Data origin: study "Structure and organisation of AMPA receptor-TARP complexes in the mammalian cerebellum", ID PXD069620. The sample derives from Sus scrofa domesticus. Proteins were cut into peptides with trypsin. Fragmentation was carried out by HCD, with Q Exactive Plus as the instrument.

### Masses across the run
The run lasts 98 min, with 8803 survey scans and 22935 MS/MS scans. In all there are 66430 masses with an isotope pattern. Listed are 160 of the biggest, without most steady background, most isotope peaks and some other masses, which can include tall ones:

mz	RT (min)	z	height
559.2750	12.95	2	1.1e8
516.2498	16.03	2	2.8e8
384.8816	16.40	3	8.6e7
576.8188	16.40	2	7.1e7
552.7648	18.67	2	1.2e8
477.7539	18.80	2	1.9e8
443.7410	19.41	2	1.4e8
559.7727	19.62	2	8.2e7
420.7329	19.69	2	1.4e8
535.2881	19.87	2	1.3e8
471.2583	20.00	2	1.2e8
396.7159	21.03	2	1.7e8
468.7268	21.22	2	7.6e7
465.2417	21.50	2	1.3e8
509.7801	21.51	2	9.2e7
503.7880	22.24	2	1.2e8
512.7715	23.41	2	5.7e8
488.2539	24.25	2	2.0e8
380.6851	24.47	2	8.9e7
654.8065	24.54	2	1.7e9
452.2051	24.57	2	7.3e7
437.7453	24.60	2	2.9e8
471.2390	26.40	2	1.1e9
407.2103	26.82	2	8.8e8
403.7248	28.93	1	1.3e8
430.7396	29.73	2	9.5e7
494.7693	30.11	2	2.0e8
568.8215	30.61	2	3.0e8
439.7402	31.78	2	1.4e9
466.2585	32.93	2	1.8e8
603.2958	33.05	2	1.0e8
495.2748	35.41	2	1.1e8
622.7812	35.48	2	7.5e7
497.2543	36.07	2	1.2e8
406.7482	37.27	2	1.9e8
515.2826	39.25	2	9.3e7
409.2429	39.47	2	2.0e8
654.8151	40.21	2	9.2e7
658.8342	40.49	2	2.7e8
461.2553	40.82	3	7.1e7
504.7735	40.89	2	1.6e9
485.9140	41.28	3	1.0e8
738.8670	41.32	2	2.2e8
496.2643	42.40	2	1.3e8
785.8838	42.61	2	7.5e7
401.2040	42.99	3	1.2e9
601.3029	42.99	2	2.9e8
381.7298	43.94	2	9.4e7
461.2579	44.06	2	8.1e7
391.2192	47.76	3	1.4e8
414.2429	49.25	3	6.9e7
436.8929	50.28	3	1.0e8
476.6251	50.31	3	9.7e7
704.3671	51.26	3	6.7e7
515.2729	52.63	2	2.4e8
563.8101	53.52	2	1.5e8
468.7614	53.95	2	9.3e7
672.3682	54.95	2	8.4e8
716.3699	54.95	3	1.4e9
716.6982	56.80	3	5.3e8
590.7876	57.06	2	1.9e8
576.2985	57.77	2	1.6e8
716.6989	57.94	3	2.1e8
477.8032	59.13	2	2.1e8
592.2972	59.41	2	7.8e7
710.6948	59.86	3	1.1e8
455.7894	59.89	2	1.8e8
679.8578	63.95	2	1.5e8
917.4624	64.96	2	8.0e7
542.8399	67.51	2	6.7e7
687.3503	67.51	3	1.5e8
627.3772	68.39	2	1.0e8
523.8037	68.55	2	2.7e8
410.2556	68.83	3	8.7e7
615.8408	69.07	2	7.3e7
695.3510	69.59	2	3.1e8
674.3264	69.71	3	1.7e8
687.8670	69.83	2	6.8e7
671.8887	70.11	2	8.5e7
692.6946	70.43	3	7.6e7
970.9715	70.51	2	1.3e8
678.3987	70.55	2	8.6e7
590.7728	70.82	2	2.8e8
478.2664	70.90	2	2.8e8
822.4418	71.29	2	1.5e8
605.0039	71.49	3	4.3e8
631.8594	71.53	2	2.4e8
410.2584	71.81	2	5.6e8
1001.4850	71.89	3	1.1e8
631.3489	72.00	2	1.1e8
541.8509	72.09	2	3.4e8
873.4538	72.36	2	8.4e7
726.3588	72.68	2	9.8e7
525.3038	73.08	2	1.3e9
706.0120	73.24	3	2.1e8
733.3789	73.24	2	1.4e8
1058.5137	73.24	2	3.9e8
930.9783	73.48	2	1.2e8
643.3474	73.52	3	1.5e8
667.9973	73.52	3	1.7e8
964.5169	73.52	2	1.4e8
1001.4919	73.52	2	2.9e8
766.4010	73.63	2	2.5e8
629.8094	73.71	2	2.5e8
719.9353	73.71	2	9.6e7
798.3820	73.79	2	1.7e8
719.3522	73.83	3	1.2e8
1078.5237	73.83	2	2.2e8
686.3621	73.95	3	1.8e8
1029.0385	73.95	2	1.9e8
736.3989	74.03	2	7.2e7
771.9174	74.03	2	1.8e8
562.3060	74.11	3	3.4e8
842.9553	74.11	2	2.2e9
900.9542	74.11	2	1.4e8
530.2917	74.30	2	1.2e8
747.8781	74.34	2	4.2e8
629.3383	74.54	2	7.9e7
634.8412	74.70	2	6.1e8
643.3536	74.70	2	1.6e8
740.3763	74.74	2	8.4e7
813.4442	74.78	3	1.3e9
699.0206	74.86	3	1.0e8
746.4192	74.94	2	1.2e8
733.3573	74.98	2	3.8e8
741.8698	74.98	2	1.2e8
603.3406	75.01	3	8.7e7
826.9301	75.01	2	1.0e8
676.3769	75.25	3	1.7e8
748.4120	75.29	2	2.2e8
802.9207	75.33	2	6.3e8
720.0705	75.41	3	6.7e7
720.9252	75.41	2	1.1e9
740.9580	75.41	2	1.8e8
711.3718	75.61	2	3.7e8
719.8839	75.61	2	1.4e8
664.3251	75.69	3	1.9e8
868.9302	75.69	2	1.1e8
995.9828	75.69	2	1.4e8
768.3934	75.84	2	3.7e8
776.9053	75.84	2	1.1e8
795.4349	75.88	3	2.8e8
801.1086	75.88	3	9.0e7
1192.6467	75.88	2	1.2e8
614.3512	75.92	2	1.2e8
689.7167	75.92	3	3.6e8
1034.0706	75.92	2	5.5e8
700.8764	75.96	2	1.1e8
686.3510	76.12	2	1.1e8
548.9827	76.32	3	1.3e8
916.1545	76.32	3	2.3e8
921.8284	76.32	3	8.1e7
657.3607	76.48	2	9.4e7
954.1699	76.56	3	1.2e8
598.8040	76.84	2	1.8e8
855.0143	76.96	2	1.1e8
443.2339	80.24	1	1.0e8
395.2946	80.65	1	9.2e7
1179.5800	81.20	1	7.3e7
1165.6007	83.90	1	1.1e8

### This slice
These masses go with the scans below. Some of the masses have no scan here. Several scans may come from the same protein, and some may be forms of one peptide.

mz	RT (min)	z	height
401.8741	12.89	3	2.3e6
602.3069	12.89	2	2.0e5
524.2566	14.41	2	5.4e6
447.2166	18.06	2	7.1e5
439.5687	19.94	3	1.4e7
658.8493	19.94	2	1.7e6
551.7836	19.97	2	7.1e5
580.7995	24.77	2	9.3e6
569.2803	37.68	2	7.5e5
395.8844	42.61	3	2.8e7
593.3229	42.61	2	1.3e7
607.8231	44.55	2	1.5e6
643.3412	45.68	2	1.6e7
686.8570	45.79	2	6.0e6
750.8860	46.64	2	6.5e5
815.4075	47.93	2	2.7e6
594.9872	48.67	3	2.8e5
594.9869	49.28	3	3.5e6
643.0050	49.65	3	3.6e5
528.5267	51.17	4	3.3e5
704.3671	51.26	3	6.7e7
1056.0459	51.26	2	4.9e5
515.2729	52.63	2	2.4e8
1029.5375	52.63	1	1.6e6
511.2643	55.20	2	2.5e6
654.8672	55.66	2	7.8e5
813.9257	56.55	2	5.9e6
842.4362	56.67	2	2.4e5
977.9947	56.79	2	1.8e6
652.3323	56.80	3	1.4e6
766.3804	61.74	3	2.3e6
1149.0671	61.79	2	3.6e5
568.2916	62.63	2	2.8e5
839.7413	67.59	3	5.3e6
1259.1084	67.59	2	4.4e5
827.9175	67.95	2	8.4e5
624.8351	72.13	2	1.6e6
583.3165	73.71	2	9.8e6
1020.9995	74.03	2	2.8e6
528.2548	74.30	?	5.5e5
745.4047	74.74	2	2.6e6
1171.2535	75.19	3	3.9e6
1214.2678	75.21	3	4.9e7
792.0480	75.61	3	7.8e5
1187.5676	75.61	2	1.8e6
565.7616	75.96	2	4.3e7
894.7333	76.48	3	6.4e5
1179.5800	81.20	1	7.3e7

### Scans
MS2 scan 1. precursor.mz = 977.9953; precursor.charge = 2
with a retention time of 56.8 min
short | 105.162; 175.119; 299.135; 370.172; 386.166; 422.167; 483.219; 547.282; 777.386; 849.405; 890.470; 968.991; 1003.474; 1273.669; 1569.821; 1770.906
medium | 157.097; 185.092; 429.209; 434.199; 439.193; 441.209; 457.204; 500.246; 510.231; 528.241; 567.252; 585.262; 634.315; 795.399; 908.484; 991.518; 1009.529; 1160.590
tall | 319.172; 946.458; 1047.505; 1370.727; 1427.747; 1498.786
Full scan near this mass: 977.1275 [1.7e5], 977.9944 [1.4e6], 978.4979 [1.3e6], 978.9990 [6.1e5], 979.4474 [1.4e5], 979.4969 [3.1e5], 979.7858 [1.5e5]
Suggested sequence: SPSGGAAGPLLTPSQSLDGSR, 99%
Source protein: Potassium channel tetramerization domain containing 12 (KCTD12, A0A8W4FMQ4)
Marked peaks:
a_2	157.097
y_1	175.119
b_2	185.092
int. PSGG	299.135
y_3	319.172
int. PSGGA	370.172
b_5	386.166
a_6	429.209
y_4	434.199
b_6-H2O	439.193
int. PSGGAA	441.209
b_6	457.204
a_7	500.246
b_7-H2O	510.231
b_7	528.241
y_5	547.282
b_8-H2O	567.252
b_8	585.262
y_6	634.315
b_10-H2O	777.386
b_10	795.399
y_8	849.405
b_11-H2O	890.470
b_11	908.484
y_9	946.458
precursor-H2O^2+	968.991
b_12-H2O	991.518
b_12	1009.529
y_10	1047.505
y_11	1160.590
y_12	1273.669
y_13	1370.727
y_14	1427.747
y_15	1498.786
y_16	1569.821
y_19	1770.906

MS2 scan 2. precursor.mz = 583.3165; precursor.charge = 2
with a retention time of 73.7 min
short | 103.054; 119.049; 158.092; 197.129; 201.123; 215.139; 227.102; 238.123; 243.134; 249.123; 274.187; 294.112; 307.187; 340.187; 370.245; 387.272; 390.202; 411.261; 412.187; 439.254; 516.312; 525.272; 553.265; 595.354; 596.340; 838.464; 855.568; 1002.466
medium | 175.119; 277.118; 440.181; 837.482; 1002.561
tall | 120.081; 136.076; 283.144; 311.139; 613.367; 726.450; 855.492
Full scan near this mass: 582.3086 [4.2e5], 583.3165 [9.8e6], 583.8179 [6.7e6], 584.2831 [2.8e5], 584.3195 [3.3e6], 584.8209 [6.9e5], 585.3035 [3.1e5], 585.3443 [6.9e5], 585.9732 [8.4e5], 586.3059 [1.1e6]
Suggested sequence: YFELPELVR, 99%
Source protein: Potassium channel tetramerization domain containing 12 (KCTD12, A0A8W4FMQ4)
Marked peaks:
F immonium	120.081
Y immonium	136.076
y_1-NH3	158.092
y_1	175.119
int. EL-CO	215.139
int. PE	227.102
int. EL	243.134
int. FE-CO	249.123
y_2	274.187
int. FE	277.118
a_2	283.144
y_5^2+	307.187
b_2	311.139
int. ELP	340.187
y_3-NH3	370.245
y_3	387.272
int. FEL	390.202
a_3	412.187
int. PELV	439.254
b_3	440.181
y_4	516.312
a_4	525.272
b_4	553.265
y_5-H2O	595.354
y_5-NH3	596.340
y_5	613.367
y_6	726.450
y_7-H2O	837.482
y_7-NH3	838.464
y_7	855.492
y_8	1002.561

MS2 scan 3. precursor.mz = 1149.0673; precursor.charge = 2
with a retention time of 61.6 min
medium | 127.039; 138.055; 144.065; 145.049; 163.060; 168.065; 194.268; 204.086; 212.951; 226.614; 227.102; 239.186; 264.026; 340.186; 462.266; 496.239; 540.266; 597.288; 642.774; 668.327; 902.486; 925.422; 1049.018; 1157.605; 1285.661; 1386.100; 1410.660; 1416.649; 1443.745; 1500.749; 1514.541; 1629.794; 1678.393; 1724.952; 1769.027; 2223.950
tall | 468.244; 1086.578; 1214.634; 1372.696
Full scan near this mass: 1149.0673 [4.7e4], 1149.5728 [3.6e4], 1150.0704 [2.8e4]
Suggested sequence: AEPELQEGASAGAPSPTLELSSR, 99%
Source protein: Potassium channel tetramerization domain containing 12 (KCTD12, A0A8W4FMQ4)
Marked peaks:
int. EP	227.102
int. PEL	340.186
y_4	462.266
int. PELQ	468.244
b_5	540.266
int. PELQE	597.288
b_6	668.327
y_8	902.486
b_9	925.422
y_21^2+	1049.018
y_10	1086.578
y_11	1157.605
y_12	1214.634
y_13	1285.661
y_14	1372.696
y_15	1443.745
y_16	1500.749
y_17	1629.794

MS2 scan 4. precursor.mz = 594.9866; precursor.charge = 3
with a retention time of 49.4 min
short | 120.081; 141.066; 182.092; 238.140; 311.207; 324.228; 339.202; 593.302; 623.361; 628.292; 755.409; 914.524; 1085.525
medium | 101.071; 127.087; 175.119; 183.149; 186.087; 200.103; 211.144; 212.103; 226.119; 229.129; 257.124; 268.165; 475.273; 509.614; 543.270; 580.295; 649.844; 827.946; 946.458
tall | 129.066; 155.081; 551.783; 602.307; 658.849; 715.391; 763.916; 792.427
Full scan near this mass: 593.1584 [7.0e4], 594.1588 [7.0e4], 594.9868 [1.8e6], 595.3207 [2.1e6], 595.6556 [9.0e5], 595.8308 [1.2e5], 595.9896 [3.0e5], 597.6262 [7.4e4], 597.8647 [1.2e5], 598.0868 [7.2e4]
Suggested sequence: GAAGPLLTPSQSLDGSRR, 99%
Source protein: Potassium channel tetramerization domain containing 12 (KCTD12, A0A8W4FMQ4)
Marked peaks:
a_2	101.071
int. GP-CO	127.087
b_2	129.066
int. GP	155.081
y_1	175.119
b_3-H2O	182.092
int. PL-CO	183.149
b_3	200.103
int. PL	211.144
int. AGP	226.119
a_4	229.129
y_4^2+	238.140
b_4	257.124
int. GPL	268.165
int. PLL	324.228
int. AGPL	339.202
y_4	475.273
y_10-NH3^2+	543.270
y_10^2+	551.783
y_11-H2O^2+	593.302
y_11^2+	602.307
int. PSQSLD	628.292
y_12-H2O^2+	649.844
y_12^2+	658.849
y_13^2+	715.391
y_14-NH3^2+	755.409
y_14^2+	763.916
y_15^2+	792.427
y_16^2+	827.946
y_10-NH3	1085.525

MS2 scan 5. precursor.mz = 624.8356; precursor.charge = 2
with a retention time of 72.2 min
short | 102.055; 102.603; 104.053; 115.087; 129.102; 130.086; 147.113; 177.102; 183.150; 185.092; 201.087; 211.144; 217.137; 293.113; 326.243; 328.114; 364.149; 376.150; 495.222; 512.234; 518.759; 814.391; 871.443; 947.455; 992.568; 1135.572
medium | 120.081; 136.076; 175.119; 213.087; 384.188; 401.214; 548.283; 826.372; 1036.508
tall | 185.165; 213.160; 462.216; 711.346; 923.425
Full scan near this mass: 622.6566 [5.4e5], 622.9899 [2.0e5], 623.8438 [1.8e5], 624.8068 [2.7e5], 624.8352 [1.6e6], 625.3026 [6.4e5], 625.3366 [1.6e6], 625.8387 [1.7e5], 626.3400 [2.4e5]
Suggested sequence: LVLPDYFPER, 99%
Source protein: Potassium channel tetramerization domain containing 12 (KCTD12, A0A8W4FMQ4)
Marked peaks:
E immonium	102.055
F immonium	120.081
Y immonium	136.076
y_1	175.119
int. LP-CO	183.150
int. PD-CO	185.092
a_2	185.165
int. LP	211.144
int. PD	213.087
b_2	213.160
b_3	326.243
int. PDY	376.150
y_3-NH3	384.188
y_3	401.214
y_7^2+	462.216
y_8^2+	518.759
y_4	548.283
y_5	711.346
y_6	826.372
y_7	923.425
y_8	1036.508
y_9	1135.572

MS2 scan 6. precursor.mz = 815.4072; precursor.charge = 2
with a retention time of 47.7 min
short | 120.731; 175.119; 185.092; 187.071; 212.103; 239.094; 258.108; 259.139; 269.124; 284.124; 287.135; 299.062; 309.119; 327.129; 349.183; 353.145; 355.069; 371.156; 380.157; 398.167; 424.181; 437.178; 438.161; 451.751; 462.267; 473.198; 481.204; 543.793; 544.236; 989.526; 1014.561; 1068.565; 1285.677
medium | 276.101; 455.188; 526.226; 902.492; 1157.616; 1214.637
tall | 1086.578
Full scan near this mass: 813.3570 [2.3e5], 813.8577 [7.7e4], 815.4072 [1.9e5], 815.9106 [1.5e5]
Compared with scan 3, the neutral mass is about 667.32 Da lighter. The peaks in common include that scan's y_4, y_8, y_10, y_11, y_12 and y_13. Shifted by that mass: scan 3's b_9 to 258.108 (b_3 here).
Suggested sequence: EGASAGAPSPTLELSSR, 99%
Source protein: Potassium channel tetramerization domain containing 12 (KCTD12, A0A8W4FMQ4)
Marked peaks:
y_1	175.119
int. PS	185.092
b_2	187.071
b_3	258.108
int. GASA	287.135
b_4-H2O	327.129
y_3	349.183
b_5-H2O	398.167
y_8^2+	451.751
b_6-H2O	455.188
y_4	462.267
b_6	473.198
b_7-H2O	526.226
y_10^2+	543.793
b_7	544.236
y_8	902.492
y_9	989.526
y_10-H2O	1068.565
y_10	1086.578
y_11	1157.616
y_12	1214.637
y_13	1285.677

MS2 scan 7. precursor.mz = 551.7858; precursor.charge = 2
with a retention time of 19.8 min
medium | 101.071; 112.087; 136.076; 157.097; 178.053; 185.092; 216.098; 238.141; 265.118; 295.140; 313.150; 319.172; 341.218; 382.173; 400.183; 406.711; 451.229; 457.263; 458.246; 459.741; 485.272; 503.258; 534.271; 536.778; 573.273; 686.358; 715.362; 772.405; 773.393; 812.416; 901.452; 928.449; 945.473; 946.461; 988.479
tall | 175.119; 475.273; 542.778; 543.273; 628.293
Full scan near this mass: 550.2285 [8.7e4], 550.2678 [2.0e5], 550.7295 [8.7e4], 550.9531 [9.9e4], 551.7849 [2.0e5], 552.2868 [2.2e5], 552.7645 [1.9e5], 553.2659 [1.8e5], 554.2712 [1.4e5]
Suggested sequence: PSQSLDGSRR, 99%
Source protein: Potassium channel tetramerization domain containing 12 (KCTD12, A0A8W4FMQ4)
Marked peaks:
Q immonium	101.071
R-NH3 immonium	112.087
a_2	157.097
y_1	175.119
b_2	185.092
int. SQ	216.098
b_3-H2O	295.140
b_3	313.150
b_4-H2O	382.173
b_4	400.183
y_8-NH3^2+	451.229
y_4-H2O	457.263
y_4-NH3	458.246
y_8^2+	459.741
y_4	475.273
y_9^2+	503.258
precursor-H2O^2+	542.778
precursor-NH3^2+	543.273
y_5-NH3	573.273
b_6	628.293
y_6-NH3	686.358
y_7-H2O	772.405
y_7-NH3	773.393
y_8-NH3	901.452
b_9	928.449
y_9-NH3	988.479

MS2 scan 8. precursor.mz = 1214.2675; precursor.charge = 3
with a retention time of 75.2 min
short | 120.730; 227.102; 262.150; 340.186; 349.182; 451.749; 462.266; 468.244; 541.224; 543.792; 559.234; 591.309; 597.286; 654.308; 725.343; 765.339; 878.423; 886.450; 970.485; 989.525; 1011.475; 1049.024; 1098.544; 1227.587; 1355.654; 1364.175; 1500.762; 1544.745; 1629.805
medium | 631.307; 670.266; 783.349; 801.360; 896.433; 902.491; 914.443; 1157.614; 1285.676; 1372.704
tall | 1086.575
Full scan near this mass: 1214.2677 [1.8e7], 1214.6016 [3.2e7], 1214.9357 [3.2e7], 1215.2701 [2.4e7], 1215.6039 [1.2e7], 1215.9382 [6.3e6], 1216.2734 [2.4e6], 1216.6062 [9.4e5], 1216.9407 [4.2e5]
Against scan 3, this peptide measures about 1343.66 Da heavier. The peaks in common include that scan's y_8, y_10, y_11, y_13, y_14, y_16, y_17 and y_21^2+.
Suggested sequence: EGSLGDELLPLGYAEPELQEGASAGAPSPTLELSSR, 90%
Source protein: Potassium channel tetramerization domain containing 12 (KCTD12, A0A8W4FMQ4)
Marked peaks:
int. EP	227.102
y_2	262.150
int. PEL	340.186
y_3	349.182
y_8^2+	451.749
y_4	462.266
int. PELQ	468.244
b_6-H2O	541.224
y_10^2+	543.792
b_6	559.234
y_5	591.309
int. PELQE	597.286
int. PLGYAE	631.307
int. PELQEG	654.308
b_7-H2O	670.266
b_8-H2O	783.349
b_8	801.360
a_9	886.450
b_9-H2O	896.433
y_8	902.491
b_9	914.443
y_9	989.525
y_21^2+	1049.024
y_10	1086.575
y_11	1157.614
y_13	1285.676
y_27^2+	1364.175
y_14	1372.704
y_16	1500.762
b_15	1544.745
y_17	1629.805

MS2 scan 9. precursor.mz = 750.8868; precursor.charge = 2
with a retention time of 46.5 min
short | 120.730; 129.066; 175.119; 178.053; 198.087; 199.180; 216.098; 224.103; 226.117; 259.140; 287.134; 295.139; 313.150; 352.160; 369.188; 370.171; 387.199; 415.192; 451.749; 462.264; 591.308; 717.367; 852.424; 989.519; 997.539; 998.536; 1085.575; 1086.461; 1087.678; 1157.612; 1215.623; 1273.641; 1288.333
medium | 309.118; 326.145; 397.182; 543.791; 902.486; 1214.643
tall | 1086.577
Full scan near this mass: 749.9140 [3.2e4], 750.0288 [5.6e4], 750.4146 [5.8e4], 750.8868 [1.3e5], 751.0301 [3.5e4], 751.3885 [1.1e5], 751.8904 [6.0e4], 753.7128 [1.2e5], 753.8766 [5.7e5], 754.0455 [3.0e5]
Relative to scan 6, the neutral mass is about 129.04 Da lighter. Shared peaks include scan 6's y_4, y_8, y_8^2+, y_9, y_10, y_10^2+, y_11 and y_12. Moved by the same mass: scan 6's b_3 to 129.066 (b_2 here), b_7 to 415.192 (b_6 here).
Suggested sequence: GASAGAPSPTLELSSR, 99%
Source protein: Potassium channel tetramerization domain containing 12 (KCTD12, A0A8W4FMQ4)
Marked peaks:
b_2	129.066
y_1	175.119
b_3-H2O	198.087
b_3	216.098
int. GAP	226.117
a_4	259.140
b_4	287.134
int. GAPS	313.150
b_5-H2O	326.145
a_6	387.199
b_6-H2O	397.182
b_6	415.192
y_8^2+	451.749
y_4	462.264
y_10^2+	543.791
y_5	591.308
y_8	902.486
y_9	989.519
y_10	1086.577
y_11	1157.612
y_12	1214.643

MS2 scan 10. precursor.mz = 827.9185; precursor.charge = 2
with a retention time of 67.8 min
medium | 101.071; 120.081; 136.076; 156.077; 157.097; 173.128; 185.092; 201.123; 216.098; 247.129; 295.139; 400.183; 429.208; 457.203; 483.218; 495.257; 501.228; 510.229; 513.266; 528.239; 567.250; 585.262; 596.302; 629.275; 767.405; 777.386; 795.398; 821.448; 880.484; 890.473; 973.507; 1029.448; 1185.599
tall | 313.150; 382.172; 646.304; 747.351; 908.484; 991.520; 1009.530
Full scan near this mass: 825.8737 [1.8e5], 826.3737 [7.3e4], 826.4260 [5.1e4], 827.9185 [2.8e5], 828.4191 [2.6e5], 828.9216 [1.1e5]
Against scan 1, this peptide measures about 300.15 Da lighter. The peaks in common include scan 1's b_2, b_6, b_7, b_8, b_10, b_11 and b_12. Shifted by that mass: scan 1's y_5 to 247.129 (y_2 here), y_9 to 646.304 (y_6 here), y_10 to 747.351 (y_7 here).
Suggested sequence: SPSGGAAGPLLTPSQSLD, 95%
Source protein: Potassium channel tetramerization domain containing 12 (KCTD12, A0A8W4FMQ4)
Marked peaks:
Q immonium	101.071
a_2	157.097
int. SL-CO	173.128
b_2	185.092
int. SL	201.123
int. SQ	216.098
y_2	247.129
int. PSQ-H2O	295.139
int. PSQ	313.150
int. PSQS	400.183
a_6	429.208
b_6	457.203
b_7-H2O	510.229
int. PSQSL	513.266
b_7	528.239
b_8-H2O	567.250
b_8	585.262
y_6-NH3	629.275
y_6	646.304
y_7	747.351
a_10	767.405
b_10-H2O	777.386
b_10	795.398
a_11	880.484
b_11-H2O	890.473
b_11	908.484
b_12-H2O	991.520
b_12	1009.530

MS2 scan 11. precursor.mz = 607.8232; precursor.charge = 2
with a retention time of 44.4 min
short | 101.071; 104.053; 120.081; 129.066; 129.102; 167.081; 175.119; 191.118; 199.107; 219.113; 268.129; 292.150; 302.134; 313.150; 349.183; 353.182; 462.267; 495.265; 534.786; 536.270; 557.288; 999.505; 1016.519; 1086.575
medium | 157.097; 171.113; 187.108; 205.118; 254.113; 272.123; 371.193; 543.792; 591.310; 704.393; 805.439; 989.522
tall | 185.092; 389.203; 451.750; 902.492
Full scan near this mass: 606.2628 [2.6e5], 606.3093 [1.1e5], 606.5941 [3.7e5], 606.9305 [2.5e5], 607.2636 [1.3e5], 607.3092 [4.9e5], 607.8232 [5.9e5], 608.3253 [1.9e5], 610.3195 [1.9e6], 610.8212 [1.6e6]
Against scan 9, this peptide measures about 286.13 Da lighter. Shared peaks include scan 9's y_1, y_4, y_5, y_8, y_8^2+, y_9, y_10 and y_10^2+.
Suggested sequence: GAPSPTLELSSR, 99%
Source protein: Potassium channel tetramerization domain containing 12 (KCTD12, A0A8W4FMQ4)
Marked peaks:
a_2	101.071
b_2	129.066
y_1	175.119
b_4	313.150
y_3	349.183
int. APSP	353.182
y_8^2+	451.750
y_4	462.267
y_9^2+	495.265
y_10-H2O^2+	534.786
y_10^2+	543.792
y_5	591.310
y_6	704.393
y_7	805.439
y_8	902.492
y_9	989.522
y_10	1086.575

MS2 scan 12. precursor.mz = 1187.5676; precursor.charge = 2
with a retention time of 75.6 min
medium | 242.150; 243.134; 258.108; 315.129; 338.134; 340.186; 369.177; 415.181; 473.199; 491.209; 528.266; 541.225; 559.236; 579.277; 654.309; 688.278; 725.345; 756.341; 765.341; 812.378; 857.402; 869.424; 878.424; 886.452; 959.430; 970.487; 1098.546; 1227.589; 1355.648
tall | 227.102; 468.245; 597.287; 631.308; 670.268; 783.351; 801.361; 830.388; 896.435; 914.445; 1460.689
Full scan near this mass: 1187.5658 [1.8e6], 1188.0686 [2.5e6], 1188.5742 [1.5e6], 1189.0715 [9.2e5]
Against scan 8, the neutral mass is about 1266.66 Da lighter. Shared peaks include that scan's b_6, b_8 and b_9.
Suggested sequence: EGSLGDELLPLGYAEPELQEGAS, 90%
Source protein: Potassium channel tetramerization domain containing 12 (KCTD12, A0A8W4FMQ4)
Marked peaks:
int. EP	227.102
int. LQ	242.150
int. EL	243.134
int. QE	258.108
int. QEG	315.129
int. PEL	340.186
b_4-H2O	369.177
int. LGDE	415.181
int. PELQ	468.245
y_5-H2O	473.199
y_5	491.209
b_6-H2O	541.225
b_6	559.236
int. PELQE	597.287
int. PLGYAE	631.308
int. PELQEG	654.309
b_7-H2O	670.268
b_7	688.278
b_8-H2O	783.351
b_8	801.361
y_8-H2O	812.378
y_8	830.388
a_9	886.452
b_9-H2O	896.435
b_9	914.445
y_9	959.430
y_14	1460.689

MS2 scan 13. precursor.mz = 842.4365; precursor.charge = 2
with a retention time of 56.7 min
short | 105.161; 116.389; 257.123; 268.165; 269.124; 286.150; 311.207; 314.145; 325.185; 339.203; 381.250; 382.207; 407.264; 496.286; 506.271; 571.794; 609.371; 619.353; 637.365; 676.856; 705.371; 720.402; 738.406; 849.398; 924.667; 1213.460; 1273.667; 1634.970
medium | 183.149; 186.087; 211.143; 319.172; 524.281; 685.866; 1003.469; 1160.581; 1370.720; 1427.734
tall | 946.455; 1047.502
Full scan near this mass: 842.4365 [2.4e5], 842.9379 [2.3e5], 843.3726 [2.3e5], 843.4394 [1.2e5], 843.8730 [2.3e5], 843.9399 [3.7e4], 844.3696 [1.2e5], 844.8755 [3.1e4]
Relative to scan 1, the neutral mass is about 271.12 Da lighter. Recurring here: that scan's y_3, y_8, y_9, y_10, y_11, y_12, y_13 and y_14. Shifted by that mass: that scan's b_6 to 186.087 (b_3 here), b_7 to 257.123 (b_4 here), b_8 to 314.145 (b_5 here), b_10 to 524.281 (b_7 here), b_11 to 637.365 (b_8 here).
Suggested sequence: GGAAGPLLTPSQSLDGSR, 99%
Source protein: Potassium channel tetramerization domain containing 12 (KCTD12, A0A8W4FMQ4)
Marked peaks:
int. PL-CO	183.149
b_3	186.087
int. PL	211.143
b_4	257.123
int. GPL	268.165
a_5	286.150
b_5	314.145
y_3	319.172
int. AGPL	339.203
int. GPLL	381.250
a_7	496.286
b_7-H2O	506.271
b_7	524.281
y_11-H2O^2+	571.794
a_8	609.371
b_8-H2O	619.353
b_8	637.365
y_13-H2O^2+	676.856
y_13^2+	685.866
y_14-H2O^2+	705.371
b_9-H2O	720.402
b_9	738.406
y_8	849.398
y_9	946.455
y_10	1047.502
y_11	1160.581
y_12	1273.667
y_13	1370.720
y_14	1427.734

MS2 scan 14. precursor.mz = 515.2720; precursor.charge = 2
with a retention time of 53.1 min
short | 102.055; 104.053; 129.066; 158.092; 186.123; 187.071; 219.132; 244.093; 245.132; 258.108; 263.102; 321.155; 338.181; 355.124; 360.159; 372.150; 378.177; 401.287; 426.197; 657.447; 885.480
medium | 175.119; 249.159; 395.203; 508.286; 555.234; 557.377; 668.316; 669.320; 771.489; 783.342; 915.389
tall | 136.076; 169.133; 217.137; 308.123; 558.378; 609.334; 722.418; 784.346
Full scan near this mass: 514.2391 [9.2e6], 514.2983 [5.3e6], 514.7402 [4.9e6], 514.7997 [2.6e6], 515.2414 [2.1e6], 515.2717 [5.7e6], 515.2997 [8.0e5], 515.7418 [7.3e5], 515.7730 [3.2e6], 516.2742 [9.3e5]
Suggested sequence: SGYITIGYR, 99%
Source protein: Potassium channel tetramerization domain containing 12 (KCTD12, A0A8W4FMQ4)
Marked peaks:
Y immonium	136.076
y_1-NH3	158.092
y_1	175.119
b_3	308.123
y_2-NH3	321.155
y_2	338.181
y_3-NH3	378.177
y_3	395.203
y_4	508.286
y_5	609.334
y_6	722.418
y_7	885.480

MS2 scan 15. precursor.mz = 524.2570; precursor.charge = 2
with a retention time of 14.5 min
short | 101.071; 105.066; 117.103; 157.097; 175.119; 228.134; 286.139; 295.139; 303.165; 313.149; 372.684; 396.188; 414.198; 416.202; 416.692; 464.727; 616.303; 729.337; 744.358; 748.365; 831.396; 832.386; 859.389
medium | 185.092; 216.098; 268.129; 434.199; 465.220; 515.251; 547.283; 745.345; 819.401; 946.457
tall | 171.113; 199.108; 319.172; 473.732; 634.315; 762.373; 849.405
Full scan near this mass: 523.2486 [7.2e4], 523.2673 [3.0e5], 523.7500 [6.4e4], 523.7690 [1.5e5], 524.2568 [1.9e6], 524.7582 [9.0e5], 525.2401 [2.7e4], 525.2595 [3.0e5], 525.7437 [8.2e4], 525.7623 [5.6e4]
Relative to scan 13, this peptide measures about 636.36 Da lighter. Shared peaks include scan 13's y_3, y_8 and y_9.
Suggested sequence: TPSQSLDGSR, 99%
Source protein: Potassium channel tetramerization domain containing 12 (KCTD12, A0A8W4FMQ4)
Marked peaks:
Q immonium	101.071
int. PS-CO	157.097
a_2	171.113
y_1	175.119
int. PS	185.092
b_2	199.108
int. SQ	216.098
b_3-H2O	268.129
b_3	286.139
int. PSQ-H2O	295.139
int. PSQ	313.149
y_3	319.172
y_7-H2O^2+	372.684
b_4-H2O	396.188
b_4	414.198
y_8-H2O^2+	416.202
y_8-NH3^2+	416.692
y_4	434.199
y_9-H2O^2+	464.727
y_9-NH3^2+	465.220
y_9^2+	473.732
precursor-H2O^2+	515.251
y_5	547.283
y_6-H2O	616.303
y_6	634.315
b_7	729.337
y_7-H2O	744.358
y_7-NH3	745.345
y_7	762.373
y_8-H2O	831.396
y_8-NH3	832.386
y_8	849.405
y_9	946.457

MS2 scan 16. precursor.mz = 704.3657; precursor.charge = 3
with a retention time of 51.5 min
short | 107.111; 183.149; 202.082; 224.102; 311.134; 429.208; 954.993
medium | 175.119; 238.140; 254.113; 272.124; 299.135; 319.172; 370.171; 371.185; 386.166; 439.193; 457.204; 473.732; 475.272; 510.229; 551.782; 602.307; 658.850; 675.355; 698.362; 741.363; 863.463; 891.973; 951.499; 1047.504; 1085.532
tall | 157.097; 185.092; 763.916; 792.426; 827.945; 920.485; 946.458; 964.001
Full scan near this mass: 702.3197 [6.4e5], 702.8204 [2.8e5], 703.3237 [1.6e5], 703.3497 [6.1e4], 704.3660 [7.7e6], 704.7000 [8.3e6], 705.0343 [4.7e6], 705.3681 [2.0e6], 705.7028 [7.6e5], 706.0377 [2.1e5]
Relative to scan 1, the neutral mass is about 156.10 Da heavier. Recurring here: that scan's b_2, b_5, b_6 and y_1. Moved by the same mass: that scan's y_3 to 475.272 (y_4 here).
Suggested sequence: SPSGGAAGPLLTPSQSLDGSRR, 99%
Source protein: Potassium channel tetramerization domain containing 12 (KCTD12, A0A8W4FMQ4)
Marked peaks:
a_2	157.097
y_1	175.119
b_2	185.092
int. SGG	202.082
y_4^2+	238.140
b_3-H2O	254.113
b_3	272.124
int. PSGG	299.135
b_4-H2O	311.134
int. PSGGA	370.171
b_5	386.166
a_6	429.208
b_6-H2O	439.193
b_6	457.204
y_4	475.272
b_7-H2O	510.229
y_10^2+	551.782
y_11^2+	602.307
y_12^2+	658.850
y_21^3+	675.355
precursor-H2O^3+	698.362
y_14^2+	763.916
y_15^2+	792.426
y_16^2+	827.945
y_17^2+	863.463
y_18^2+	891.973
y_19^2+	920.485
y_20-H2O^2+	954.993
y_20^2+	964.001
y_10-NH3	1085.532

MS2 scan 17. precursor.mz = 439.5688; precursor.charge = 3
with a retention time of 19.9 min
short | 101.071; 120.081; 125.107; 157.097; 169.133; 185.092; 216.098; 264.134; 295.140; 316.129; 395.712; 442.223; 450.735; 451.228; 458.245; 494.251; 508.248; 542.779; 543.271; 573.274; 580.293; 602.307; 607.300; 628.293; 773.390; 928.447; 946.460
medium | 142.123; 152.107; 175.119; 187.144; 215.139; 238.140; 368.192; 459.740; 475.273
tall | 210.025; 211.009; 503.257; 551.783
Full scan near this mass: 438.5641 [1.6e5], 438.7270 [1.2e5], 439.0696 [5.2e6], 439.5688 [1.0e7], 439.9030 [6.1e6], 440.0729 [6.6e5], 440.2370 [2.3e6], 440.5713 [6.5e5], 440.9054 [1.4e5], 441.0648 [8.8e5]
Relative to scan 7, the neutral mass is about 214.13 Da heavier. The two peak together, so the shorter may have broken off the longer in the ion source. Shared peaks include that scan's y_1, y_4, y_8^2+ and y_9^2+.
Suggested sequence: LTPSQSLDGSRR, 99%
Source protein: Potassium channel tetramerization domain containing 12 (KCTD12, A0A8W4FMQ4)
Marked peaks:
Q immonium	101.071
int. PS-CO	157.097
y_1	175.119
int. PS	185.092
a_2	187.144
b_2	215.139
int. SQ	216.098
y_4^2+	238.140
y_10^3+	368.192
y_7^2+	395.712
y_8-H2O^2+	450.735
y_8-NH3^2+	451.228
y_4-NH3	458.245
y_8^2+	459.740
y_4	475.273
y_9-H2O^2+	494.251
y_9^2+	503.257
y_10-H2O^2+	542.779
y_10-NH3^2+	543.271
y_10^2+	551.783
y_5-NH3	573.274
y_11^2+	602.307
int. PSQSLD	628.293
y_7-NH3	773.390

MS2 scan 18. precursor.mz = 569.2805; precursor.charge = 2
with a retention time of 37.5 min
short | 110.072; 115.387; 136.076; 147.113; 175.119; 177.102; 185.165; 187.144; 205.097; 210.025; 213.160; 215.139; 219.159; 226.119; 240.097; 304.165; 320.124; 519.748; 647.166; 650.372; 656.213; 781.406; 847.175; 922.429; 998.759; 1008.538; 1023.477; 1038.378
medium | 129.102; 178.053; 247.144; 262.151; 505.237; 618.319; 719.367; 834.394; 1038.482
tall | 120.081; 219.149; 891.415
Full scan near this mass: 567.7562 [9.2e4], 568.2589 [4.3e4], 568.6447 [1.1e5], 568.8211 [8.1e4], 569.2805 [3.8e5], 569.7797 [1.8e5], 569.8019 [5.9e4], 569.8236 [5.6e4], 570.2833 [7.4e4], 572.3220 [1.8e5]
Suggested sequence: VFGDTLNESR, 99%
Source protein: Potassium channel tetramerization domain containing 12 (KCTD12, A0A8W4FMQ4)
Marked peaks:
F immonium	120.081
y_1	175.119
int. FG-CO	177.102
int. TL-CO	187.144
int. FG	205.097
int. TL	215.139
a_2	219.149
b_2	247.144
y_2	262.151
b_3	304.165
int. FGD	320.124
y_4	505.237
y_9^2+	519.748
y_5	618.319
y_6	719.367
y_7	834.394
y_8	891.415
y_9	1038.482

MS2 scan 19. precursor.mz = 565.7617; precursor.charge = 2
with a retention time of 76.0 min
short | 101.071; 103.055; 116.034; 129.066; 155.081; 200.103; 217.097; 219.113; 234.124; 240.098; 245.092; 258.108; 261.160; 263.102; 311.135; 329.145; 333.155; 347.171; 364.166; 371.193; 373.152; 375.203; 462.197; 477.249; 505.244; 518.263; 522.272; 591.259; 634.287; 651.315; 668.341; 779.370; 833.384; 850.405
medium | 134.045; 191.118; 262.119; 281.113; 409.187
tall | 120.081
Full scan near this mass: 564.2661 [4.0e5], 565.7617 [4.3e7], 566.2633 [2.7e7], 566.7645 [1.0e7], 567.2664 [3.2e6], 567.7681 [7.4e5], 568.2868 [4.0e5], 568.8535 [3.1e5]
Suggested sequence: FNFLEQAFD, 99%
Source protein: Potassium channel tetramerization domain containing 12 (KCTD12, A0A8W4FMQ4)
Marked peaks:
Q immonium	101.071
y_1-H2O	116.034
F immonium	120.081
y_1	134.045
int. AF-CO	191.118
int. QA	200.103
int. AF	219.113
a_2	234.124
int. EQ-H2O	240.098
b_2-NH3	245.092
int. EQ	258.108
int. FL	261.160
b_2	262.119
y_2-H2O	263.102
y_2	281.113
int. EQA-H2O	311.135
int. EQA	329.145
int. QAF	347.171
int. LEQ	371.193
int. NFL	375.203
b_3	409.187
y_4-H2O	462.197
b_4-NH3	505.244
int. FLEQ	518.263
b_4	522.272
b_5-NH3	634.287
b_5	651.315
b_6	779.370
b_7-NH3	833.384
b_7	850.405

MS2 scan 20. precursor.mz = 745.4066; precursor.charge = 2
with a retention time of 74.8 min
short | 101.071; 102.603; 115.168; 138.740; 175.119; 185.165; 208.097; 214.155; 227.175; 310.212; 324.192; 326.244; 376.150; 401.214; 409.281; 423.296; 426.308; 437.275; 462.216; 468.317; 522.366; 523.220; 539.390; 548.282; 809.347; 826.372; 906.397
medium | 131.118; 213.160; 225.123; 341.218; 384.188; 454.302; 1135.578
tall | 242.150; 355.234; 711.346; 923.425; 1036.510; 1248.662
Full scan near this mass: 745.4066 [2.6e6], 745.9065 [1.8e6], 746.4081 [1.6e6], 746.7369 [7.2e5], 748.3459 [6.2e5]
Against scan 5, the neutral mass is about 241.14 Da heavier. Shared peaks include that scan's y_3, y_4, y_5, y_6, y_7, y_7^2+, y_8 and y_9. Moved by the same mass: scan 5's b_2 to 454.302 (b_4 here).
Suggested sequence: LQLVLPDYFPER, 99%
Source protein: Potassium channel tetramerization domain containing 12 (KCTD12, A0A8W4FMQ4)
Marked peaks:
Q immonium	101.071
y_1	175.119
int. LV-CO	185.165
int. LV	213.160
a_2	214.155
b_2-NH3	225.123
b_2	242.150
int. VLP	310.212
int. LVL	326.244
int. QLV	341.218
b_3	355.234
int. PDY	376.150
y_3-NH3	384.188
y_3	401.214
int. LVLP	423.296
a_4	426.308
b_4-NH3	437.275
b_4	454.302
y_7^2+	462.216
int. PDYF	523.220
y_4	548.282
y_5	711.346
y_6-NH3	809.347
y_6	826.372
y_7-NH3	906.397
y_7	923.425
y_8	1036.510
y_9	1135.578
y_10	1248.662

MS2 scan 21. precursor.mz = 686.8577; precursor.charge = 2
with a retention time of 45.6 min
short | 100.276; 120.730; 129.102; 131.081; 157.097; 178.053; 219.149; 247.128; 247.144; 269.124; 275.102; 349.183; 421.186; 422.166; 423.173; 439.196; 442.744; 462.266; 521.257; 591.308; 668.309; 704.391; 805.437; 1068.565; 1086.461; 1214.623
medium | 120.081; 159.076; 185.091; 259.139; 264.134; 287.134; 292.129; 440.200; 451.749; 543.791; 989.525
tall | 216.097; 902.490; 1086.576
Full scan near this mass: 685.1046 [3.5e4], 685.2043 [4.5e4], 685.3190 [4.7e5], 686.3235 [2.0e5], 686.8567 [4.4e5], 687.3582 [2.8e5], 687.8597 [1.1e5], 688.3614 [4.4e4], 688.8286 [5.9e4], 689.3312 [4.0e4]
Compared with scan 9, this peptide measures about 128.06 Da lighter. The peaks in common include that scan's y_4, y_5, y_8, y_8^2+, y_9, y_10, y_10^2+ and y_12. Shifted by that mass: scan 9's b_4 to 159.076 (b_2 here), b_6 to 287.134 (b_4 here).
Suggested sequence: SAGAPSPTLELSSR, 99%
Source protein: Potassium channel tetramerization domain containing 12 (KCTD12, A0A8W4FMQ4)
Marked peaks:
a_2	131.081
int. PS-CO	157.097
b_2	159.076
int. PS	185.091
b_3	216.097
a_4	259.139
b_4-H2O	269.124
b_4	287.134
y_3	349.183
y_8-H2O^2+	442.744
y_8^2+	451.749
y_4	462.266
y_10^2+	543.791
y_5	591.308
y_6	704.391
y_7	805.437
y_8	902.490
y_9	989.525
y_10-H2O	1068.565
y_10	1086.576
y_12	1214.623

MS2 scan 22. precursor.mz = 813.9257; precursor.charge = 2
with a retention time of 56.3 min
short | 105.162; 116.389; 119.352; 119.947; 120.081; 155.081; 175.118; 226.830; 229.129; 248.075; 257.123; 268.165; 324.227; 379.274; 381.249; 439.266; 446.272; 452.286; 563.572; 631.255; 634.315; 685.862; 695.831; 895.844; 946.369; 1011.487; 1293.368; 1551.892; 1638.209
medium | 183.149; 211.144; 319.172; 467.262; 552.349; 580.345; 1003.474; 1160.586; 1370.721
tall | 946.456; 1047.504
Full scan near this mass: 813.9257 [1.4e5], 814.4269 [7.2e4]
Compared with scan 13, the neutral mass is about 57.02 Da lighter. Recurring here: that scan's y_3, y_9, y_10, y_11, y_13 and y_13^2+. Moved by the same mass: scan 13's b_5 to 257.123 (b_4 here), b_7 to 467.262 (b_6 here), b_8 to 580.345 (b_7 here).
Suggested sequence: GAAGPLLTPSQSLDGSR, 90%
Source protein: Potassium channel tetramerization domain containing 12 (KCTD12, A0A8W4FMQ4)
Marked peaks:
int. GP	155.081
y_1	175.118
int. PL-CO	183.149
int. PL	211.144
a_4	229.129
b_4	257.123
int. GPL	268.165
y_3	319.172
int. PLL	324.227
int. GPLL	381.249
a_6	439.266
b_6	467.262
a_7	552.349
b_7	580.345
y_6	634.315
y_13^2+	685.862
y_9	946.456
y_10	1047.504
y_11	1160.586
y_13	1370.721

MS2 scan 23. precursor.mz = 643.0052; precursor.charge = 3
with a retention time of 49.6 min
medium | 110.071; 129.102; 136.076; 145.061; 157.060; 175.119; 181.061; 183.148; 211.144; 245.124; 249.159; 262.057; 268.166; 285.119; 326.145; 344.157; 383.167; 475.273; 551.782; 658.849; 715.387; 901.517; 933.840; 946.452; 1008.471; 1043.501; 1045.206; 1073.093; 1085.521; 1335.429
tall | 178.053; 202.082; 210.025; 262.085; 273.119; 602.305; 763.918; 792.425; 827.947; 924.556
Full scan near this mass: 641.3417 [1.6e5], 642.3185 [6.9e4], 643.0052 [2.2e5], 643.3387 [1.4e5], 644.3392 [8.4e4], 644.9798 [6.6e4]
Relative to scan 4, the neutral mass is about 144.06 Da heavier. The peaks in common include that scan's y_4, y_10^2+, y_11^2+, y_12^2+, y_13^2+, y_14^2+, y_15^2+ and y_16^2+. Shifted by that mass: that scan's b_2 to 273.119 (b_4 here), b_3 to 344.157 (b_5 here).
Suggested sequence: SGGAAGPLLTPSQSLDGSRR, 99%
Source protein: Potassium channel tetramerization domain containing 12 (KCTD12, A0A8W4FMQ4)
Marked peaks:
b_2	145.061
y_1	175.119
int. PL-CO	183.148
b_3	202.082
int. PL	211.144
a_4	245.124
int. GPL	268.166
b_4	273.119
b_5-H2O	326.145
b_5	344.157
b_6-H2O	383.167
y_4	475.273
y_10^2+	551.782
y_11^2+	602.305
y_12^2+	658.849
y_13^2+	715.387
y_14^2+	763.918
y_15^2+	792.425
y_16^2+	827.947
y_10-NH3	1085.521

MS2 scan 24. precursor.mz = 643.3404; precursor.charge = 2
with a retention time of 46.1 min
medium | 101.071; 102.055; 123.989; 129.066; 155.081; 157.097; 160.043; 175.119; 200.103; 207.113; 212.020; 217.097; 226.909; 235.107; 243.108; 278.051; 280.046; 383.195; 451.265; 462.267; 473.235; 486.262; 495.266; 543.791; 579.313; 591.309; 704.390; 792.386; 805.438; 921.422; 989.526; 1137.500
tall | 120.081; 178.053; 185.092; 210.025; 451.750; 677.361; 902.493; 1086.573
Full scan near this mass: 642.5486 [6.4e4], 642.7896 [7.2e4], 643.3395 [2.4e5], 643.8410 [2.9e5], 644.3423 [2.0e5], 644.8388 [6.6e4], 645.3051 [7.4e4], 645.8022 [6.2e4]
Relative to scan 11, the neutral mass is about 71.03 Da heavier. Shared peaks include scan 11's y_6, y_7, y_8, y_8^2+, y_9, y_9^2+, y_10 and y_10^2+. Moved by the same mass: scan 11's b_2 to 200.103 (b_3 here).
Suggested sequence: AGAPSPTLELSSR, 99%
Source protein: Potassium channel tetramerization domain containing 12 (KCTD12, A0A8W4FMQ4)
Marked peaks:
a_2	101.071
E immonium	102.055
b_2	129.066
int. PS-CO	157.097
y_1	175.119
int. PS	185.092
b_3	200.103
int. PSPT	383.195
y_8^2+	451.750
y_4	462.267
y_9-H2O^2+	486.262
y_9^2+	495.266
y_10^2+	543.791
y_11^2+	579.313
y_5	591.309
b_8-H2O	677.361
y_6	704.390
y_7	805.438
y_8	902.493
y_9	989.526
y_10	1086.573

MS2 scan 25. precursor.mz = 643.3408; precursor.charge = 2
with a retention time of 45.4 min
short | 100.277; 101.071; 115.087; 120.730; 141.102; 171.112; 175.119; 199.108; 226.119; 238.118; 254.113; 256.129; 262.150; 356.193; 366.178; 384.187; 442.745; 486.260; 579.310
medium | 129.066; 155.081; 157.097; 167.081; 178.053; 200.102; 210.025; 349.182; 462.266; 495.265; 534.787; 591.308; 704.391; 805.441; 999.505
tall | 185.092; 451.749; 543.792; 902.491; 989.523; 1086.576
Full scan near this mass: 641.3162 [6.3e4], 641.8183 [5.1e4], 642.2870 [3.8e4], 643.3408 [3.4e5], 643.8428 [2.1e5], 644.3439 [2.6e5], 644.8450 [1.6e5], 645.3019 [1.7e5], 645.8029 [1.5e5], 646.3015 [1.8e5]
Same precursor as scan 24. Shared peaks include scan 24's y_7, y_8, y_8^2+, y_9, y_9^2+, y_10, y_10^2+ and y_11^2+.
Suggested sequence: AGAPSPTLELSSR, 99%
Source protein: Potassium channel tetramerization domain containing 12 (KCTD12, A0A8W4FMQ4)
Marked peaks:
a_2	101.071
b_2	129.066
int. PS-CO	157.097
int. PS-H2O	167.081
int. PT-CO	171.112
y_1	175.119
int. PS	185.092
int. PT	199.108
b_3	200.102
int. GAP	226.119
int. APS-H2O	238.118
int. APS	256.129
y_2	262.150
y_3	349.182
a_5	356.193
b_5-H2O	366.178
b_5	384.187
y_8-H2O^2+	442.745
y_8^2+	451.749
y_4	462.266
y_9-H2O^2+	486.260
y_9^2+	495.265
y_10-H2O^2+	534.787
y_10^2+	543.792
y_11^2+	579.310
y_5	591.308
y_6	704.391
y_7	805.441
y_8	902.491
y_9	989.523
y_10	1086.576

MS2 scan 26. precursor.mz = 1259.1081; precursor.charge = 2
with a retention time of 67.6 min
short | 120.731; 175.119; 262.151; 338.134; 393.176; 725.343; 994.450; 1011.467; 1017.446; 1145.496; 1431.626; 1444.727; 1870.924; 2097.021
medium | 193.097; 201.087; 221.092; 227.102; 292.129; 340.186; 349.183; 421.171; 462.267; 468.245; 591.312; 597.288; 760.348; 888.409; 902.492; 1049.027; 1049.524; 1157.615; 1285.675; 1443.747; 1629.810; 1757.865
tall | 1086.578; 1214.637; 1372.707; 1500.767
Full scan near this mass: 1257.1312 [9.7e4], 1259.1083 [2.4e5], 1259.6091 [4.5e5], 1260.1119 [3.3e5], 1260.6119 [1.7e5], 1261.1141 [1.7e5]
Compared with scan 3, this peptide measures about 220.08 Da heavier. The peaks in common include that scan's y_11, y_12, y_13, y_14, y_15, y_16, y_17 and y_21^2+. Shifted by that mass: scan 3's b_5 to 760.348 (b_7 here), b_6 to 888.409 (b_8 here).
Suggested sequence: GYAEPELQEGASAGAPSPTLELSSR, 99%
Source protein: Potassium channel tetramerization domain containing 12 (KCTD12, A0A8W4FMQ4)
Marked peaks:
y_1	175.119
a_2	193.097
int. AE	201.087
b_2	221.092
int. EP	227.102
y_2	262.151
b_3	292.129
int. PEL	340.186
y_3	349.183
a_4	393.176
b_4	421.171
y_4	462.267
int. PELQ	468.245
y_5	591.312
int. PELQE	597.288
b_7	760.348
b_8	888.409
y_8	902.492
b_9	1017.446
y_21^2+	1049.027
y_21^2+ isotope	1049.524
y_10	1086.578
y_11	1157.615
y_12	1214.637
y_13	1285.675
y_14	1372.707
b_15	1431.626
y_15	1443.747
y_16	1500.767
y_17	1629.810
y_18	1757.865

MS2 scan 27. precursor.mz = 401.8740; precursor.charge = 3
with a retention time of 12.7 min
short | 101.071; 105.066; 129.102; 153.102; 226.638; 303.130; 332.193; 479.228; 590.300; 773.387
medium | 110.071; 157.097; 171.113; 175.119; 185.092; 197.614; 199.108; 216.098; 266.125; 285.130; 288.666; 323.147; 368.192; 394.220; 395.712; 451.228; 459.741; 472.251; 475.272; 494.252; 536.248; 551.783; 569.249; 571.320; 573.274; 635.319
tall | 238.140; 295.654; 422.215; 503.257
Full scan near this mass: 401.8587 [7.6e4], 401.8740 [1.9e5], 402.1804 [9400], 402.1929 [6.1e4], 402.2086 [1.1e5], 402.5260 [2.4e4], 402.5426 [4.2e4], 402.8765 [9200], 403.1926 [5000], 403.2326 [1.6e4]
Relative to scan 7, the neutral mass is about 101.04 Da heavier. Shared peaks include scan 7's y_1, y_4, y_8^2+ and y_9^2+.
Suggested sequence: TPSQSLDGSRR, 99%
Source protein: Potassium channel tetramerization domain containing 12 (KCTD12, A0A8W4FMQ4)
Marked peaks:
Q immonium	101.071
int. PS-CO	157.097
a_2	171.113
y_1	175.119
int. PS	185.092
b_2	199.108
int. SQ	216.098
y_4^2+	238.140
y_5^2+	295.654
int. SQS	303.130
y_10^3+	368.192
y_7^2+	395.712
y_8-NH3^2+	451.228
y_8^2+	459.741
y_4	475.272
y_9-H2O^2+	494.252
y_9^2+	503.257
y_10^2+	551.783
y_5-NH3	573.274
y_5	590.300
y_7-NH3	773.387

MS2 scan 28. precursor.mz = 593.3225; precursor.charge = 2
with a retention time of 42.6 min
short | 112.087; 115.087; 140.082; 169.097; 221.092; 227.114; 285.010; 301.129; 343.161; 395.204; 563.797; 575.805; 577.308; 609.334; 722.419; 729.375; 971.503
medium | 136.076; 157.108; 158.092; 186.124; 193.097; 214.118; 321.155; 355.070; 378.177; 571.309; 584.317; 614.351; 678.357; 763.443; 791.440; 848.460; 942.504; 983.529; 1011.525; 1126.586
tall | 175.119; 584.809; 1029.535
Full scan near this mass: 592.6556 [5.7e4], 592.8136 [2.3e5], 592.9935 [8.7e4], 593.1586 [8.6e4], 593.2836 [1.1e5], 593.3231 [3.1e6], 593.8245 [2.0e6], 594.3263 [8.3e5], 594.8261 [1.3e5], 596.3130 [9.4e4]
Relative to scan 14, this peptide measures about 156.10 Da heavier. Shared peaks include scan 14's y_1, y_3, y_5 and y_6.
Suggested sequence: RSGYITIGYR, 99%
Source protein: Potassium channel tetramerization domain containing 12 (KCTD12, A0A8W4FMQ4)
Marked peaks:
R-NH3 immonium	112.087
Y immonium	136.076
y_1-H2O	157.108
y_1-NH3	158.092
y_1	175.119
int. GY-CO	193.097
int. GY	221.092
b_2-NH3	227.114
y_2-NH3	321.155
y_3-NH3	378.177
y_3	395.204
b_5	577.308
precursor-H2O^2+	584.317
precursor-NH3^2+	584.809
y_5	609.334
b_6	678.357
y_6	722.419
a_7	763.443
b_7	791.440
b_8	848.460
y_8	942.504
a_9	983.529
b_9	1011.525
y_9	1029.535

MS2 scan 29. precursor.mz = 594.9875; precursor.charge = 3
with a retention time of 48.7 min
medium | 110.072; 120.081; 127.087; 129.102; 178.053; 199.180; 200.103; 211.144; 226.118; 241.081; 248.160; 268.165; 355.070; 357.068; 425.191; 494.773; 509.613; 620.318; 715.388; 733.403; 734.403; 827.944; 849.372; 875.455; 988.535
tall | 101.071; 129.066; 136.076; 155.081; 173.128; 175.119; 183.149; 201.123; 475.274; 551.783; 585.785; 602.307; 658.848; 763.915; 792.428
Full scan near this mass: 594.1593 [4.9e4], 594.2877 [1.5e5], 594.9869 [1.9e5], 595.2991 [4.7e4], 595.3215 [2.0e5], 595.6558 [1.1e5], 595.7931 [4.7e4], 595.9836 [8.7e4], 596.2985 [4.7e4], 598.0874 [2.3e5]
The same precursor as scan 4. The peaks in common include that scan's y_4, y_10^2+, y_11^2+, y_12^2+, y_13^2+, y_14^2+, y_15^2+ and y_16^2+.
Suggested sequence: GAAGPLLTPSQSLDGSRR, 99%
Source protein: Potassium channel tetramerization domain containing 12 (KCTD12, A0A8W4FMQ4)
Marked peaks:
a_2	101.071
int. GP-CO	127.087
b_2	129.066
int. GP	155.081
int. SL-CO	173.128
y_1	175.119
int. PL-CO	183.149
b_3	200.103
int. SL	201.123
int. PL	211.144
int. AGP	226.118
int. GPL	268.165
y_4	475.274
y_10^2+	551.783
y_11^2+	602.307
y_12^2+	658.848
y_13^2+	715.388
y_14^2+	763.915
y_15^2+	792.428
y_16^2+	827.944

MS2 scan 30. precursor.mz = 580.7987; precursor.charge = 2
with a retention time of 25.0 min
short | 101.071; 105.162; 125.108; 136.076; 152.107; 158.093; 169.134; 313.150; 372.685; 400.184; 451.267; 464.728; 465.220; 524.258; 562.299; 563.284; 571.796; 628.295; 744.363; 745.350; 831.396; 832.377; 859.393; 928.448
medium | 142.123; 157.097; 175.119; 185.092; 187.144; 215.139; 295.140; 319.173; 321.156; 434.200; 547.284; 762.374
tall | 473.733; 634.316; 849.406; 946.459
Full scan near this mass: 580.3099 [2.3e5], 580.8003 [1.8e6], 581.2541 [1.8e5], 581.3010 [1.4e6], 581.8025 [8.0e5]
Relative to scan 15, the neutral mass is about 113.08 Da heavier. Shared peaks include that scan's y_3, y_4, y_5, y_6, y_7, y_8, y_9 and y_9^2+.
Suggested sequence: LTPSQSLDGSR, 99%
Source protein: Potassium channel tetramerization domain containing 12 (KCTD12, A0A8W4FMQ4)
Marked peaks:
Q immonium	101.071
int. PS-CO	157.097
y_1-NH3	158.093
y_1	175.119
int. PS	185.092
a_2	187.144
b_2	215.139
int. PSQ-H2O	295.140
int. PSQ	313.150
y_3	319.173
y_7-H2O^2+	372.685
int. PSQS	400.184
y_4	434.200
y_9-H2O^2+	464.728
y_9-NH3^2+	465.220
y_9^2+	473.733
y_10^2+	524.258
y_5	547.284
precursor-H2O^2+	571.796
int. PSQSLD	628.295
y_6	634.316
y_7-H2O	744.363
y_7-NH3	745.350
y_7	762.374
y_8-H2O	831.396
y_8-NH3	832.377
y_8	849.406
y_9-H2O	928.448
y_9	946.459

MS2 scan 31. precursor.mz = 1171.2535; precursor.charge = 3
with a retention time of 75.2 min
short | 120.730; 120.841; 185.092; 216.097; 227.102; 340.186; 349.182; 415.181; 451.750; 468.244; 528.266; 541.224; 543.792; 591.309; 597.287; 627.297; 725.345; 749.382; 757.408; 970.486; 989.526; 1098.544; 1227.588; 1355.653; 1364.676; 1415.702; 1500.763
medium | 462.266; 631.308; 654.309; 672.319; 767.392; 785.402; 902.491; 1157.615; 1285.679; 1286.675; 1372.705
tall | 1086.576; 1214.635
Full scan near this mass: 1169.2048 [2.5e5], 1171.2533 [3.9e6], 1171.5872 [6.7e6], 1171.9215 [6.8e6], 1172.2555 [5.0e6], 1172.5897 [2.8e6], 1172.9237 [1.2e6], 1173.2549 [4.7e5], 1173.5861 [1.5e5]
Compared with scan 8, the neutral mass is about 129.04 Da lighter. The peaks in common include that scan's y_8^2+, y_9, y_10, y_10^2+, y_11, y_13, y_14 and y_16. Moved by the same mass: that scan's b_8 to 672.319 (b_7 here), b_9 to 785.402 (b_8 here), b_15 to 1415.702 (b_14 here).
Suggested sequence: GSLGDELLPLGYAEPELQEGASAGAPSPTLELSSR, 90%
Source protein: Potassium channel tetramerization domain containing 12 (KCTD12, A0A8W4FMQ4)
Marked peaks:
int. PS	185.092
int. GAS	216.097
int. EP	227.102
int. PEL	340.186
y_3	349.182
int. LGDE	415.181
y_8^2+	451.750
y_4	462.266
int. PELQ	468.244
b_6-H2O	541.224
y_10^2+	543.792
y_5	591.309
int. PELQE	597.287
int. PLGYAE	631.308
b_7-H2O	654.309
b_7	672.319
a_8	757.408
b_8-H2O	767.392
b_8	785.402
y_8	902.491
y_9	989.526
y_10	1086.576
y_11	1157.615
y_12	1214.635
y_13	1285.679
y_13 isotope	1286.675
y_27-NH3^2+	1355.653
y_14	1372.705
b_14	1415.702
y_16	1500.763

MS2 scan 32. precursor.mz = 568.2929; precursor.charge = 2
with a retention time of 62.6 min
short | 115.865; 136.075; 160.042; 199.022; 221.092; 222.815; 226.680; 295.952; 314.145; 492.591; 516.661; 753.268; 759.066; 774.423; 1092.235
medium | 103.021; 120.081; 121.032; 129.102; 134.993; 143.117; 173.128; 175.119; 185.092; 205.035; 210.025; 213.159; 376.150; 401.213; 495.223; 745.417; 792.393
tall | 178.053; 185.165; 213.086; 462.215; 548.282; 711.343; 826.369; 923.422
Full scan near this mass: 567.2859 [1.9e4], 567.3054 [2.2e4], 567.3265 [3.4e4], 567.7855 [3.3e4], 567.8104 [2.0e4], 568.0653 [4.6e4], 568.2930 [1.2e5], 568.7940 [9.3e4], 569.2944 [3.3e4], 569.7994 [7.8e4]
Compared with scan 5, the neutral mass is about 113.09 Da lighter. Recurring here: that scan's y_1, y_3, y_4, y_5, y_6, y_7 and y_7^2+. Moved by the same mass: scan 5's b_3 to 213.159 (b_2 here).
Suggested sequence: VLPDYFPER, 99%
Source protein: Potassium channel tetramerization domain containing 12 (KCTD12, A0A8W4FMQ4)
Marked peaks:
F immonium	120.081
Y immonium	136.075
y_1	175.119
int. PD-CO	185.092
a_2	185.165
int. PD	213.086
b_2	213.159
int. PDY	376.150
y_3	401.213
y_7^2+	462.215
y_4	548.282
y_5	711.343
y_6	826.369
y_7	923.422

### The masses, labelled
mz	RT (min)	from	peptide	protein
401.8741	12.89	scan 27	TPSQSLDGSRR	KCTD12
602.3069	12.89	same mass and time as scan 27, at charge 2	TPSQSLDGSRR	KCTD12
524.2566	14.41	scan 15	TPSQSLDGSR	KCTD12
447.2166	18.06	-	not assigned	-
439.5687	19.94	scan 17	LTPSQSLDGSRR	KCTD12
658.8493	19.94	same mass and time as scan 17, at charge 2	LTPSQSLDGSRR	KCTD12
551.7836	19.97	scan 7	PSQSLDGSRR	KCTD12
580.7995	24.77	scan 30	LTPSQSLDGSR	KCTD12
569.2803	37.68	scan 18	VFGDTLNESR	KCTD12
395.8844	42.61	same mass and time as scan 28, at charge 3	RSGYITIGYR	KCTD12
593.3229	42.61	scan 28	RSGYITIGYR	KCTD12
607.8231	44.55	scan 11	GAPSPTLELSSR	KCTD12
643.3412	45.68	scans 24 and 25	AGAPSPTLELSSR	KCTD12
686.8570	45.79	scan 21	SAGAPSPTLELSSR	KCTD12
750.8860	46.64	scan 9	GASAGAPSPTLELSSR	KCTD12
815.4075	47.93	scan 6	EGASAGAPSPTLELSSR	KCTD12
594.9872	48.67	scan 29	GAAGPLLTPSQSLDGSRR	KCTD12
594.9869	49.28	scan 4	GAAGPLLTPSQSLDGSRR	KCTD12
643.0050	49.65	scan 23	SGGAAGPLLTPSQSLDGSRR	KCTD12
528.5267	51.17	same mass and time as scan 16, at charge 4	SPSGGAAGPLLTPSQSLDGSRR	KCTD12
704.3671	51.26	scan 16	SPSGGAAGPLLTPSQSLDGSRR	KCTD12
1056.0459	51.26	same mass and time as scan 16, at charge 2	SPSGGAAGPLLTPSQSLDGSRR	KCTD12
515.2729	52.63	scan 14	SGYITIGYR	KCTD12
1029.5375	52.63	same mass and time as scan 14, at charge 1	SGYITIGYR	KCTD12
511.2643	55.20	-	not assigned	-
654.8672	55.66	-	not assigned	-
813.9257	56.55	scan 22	GAAGPLLTPSQSLDGSR	KCTD12
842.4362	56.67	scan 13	GGAAGPLLTPSQSLDGSR	KCTD12
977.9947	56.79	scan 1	SPSGGAAGPLLTPSQSLDGSR	KCTD12
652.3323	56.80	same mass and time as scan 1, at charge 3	SPSGGAAGPLLTPSQSLDGSR	KCTD12
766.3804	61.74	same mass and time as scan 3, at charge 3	AEPELQEGASAGAPSPTLELSSR	KCTD12
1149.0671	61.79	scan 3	AEPELQEGASAGAPSPTLELSSR	KCTD12
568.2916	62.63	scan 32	VLPDYFPER	KCTD12
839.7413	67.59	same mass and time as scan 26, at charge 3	GYAEPELQEGASAGAPSPTLELSSR	KCTD12
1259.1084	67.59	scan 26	GYAEPELQEGASAGAPSPTLELSSR	KCTD12
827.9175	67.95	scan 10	SPSGGAAGPLLTPSQSLD	KCTD12
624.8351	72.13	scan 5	LVLPDYFPER	KCTD12
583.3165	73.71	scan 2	YFELPELVR	KCTD12
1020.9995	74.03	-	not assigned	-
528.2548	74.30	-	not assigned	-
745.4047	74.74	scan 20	LQLVLPDYFPER	KCTD12
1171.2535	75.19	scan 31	GSLGDELLPLGYAEPELQEGASAGAPSPTLELSSR	KCTD12
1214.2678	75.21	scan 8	EGSLGDELLPLGYAEPELQEGASAGAPSPTLELSSR	KCTD12
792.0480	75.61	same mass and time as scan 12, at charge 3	EGSLGDELLPLGYAEPELQEGAS	KCTD12
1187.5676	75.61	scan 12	EGSLGDELLPLGYAEPELQEGAS	KCTD12
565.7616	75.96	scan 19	FNFLEQAFD	KCTD12
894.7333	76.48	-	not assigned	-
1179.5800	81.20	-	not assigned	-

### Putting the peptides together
- Scans 1, 2, 3, 4, 5, 6, 7, 8, 9, 10, 11, 12, 13, 14, 15, 16, 17, 18, 19, 20, 21, 22, 23, 24, 25, 26, 27, 28, 29, 30, 31 and 32: 30 peptides of Potassium channel tetramerization domain containing 12 (KCTD12, A0A8W4FMQ4). These scans cover residues 98-109, 118-126, 150-216, 249-258 and 275-283 of its 326 residues.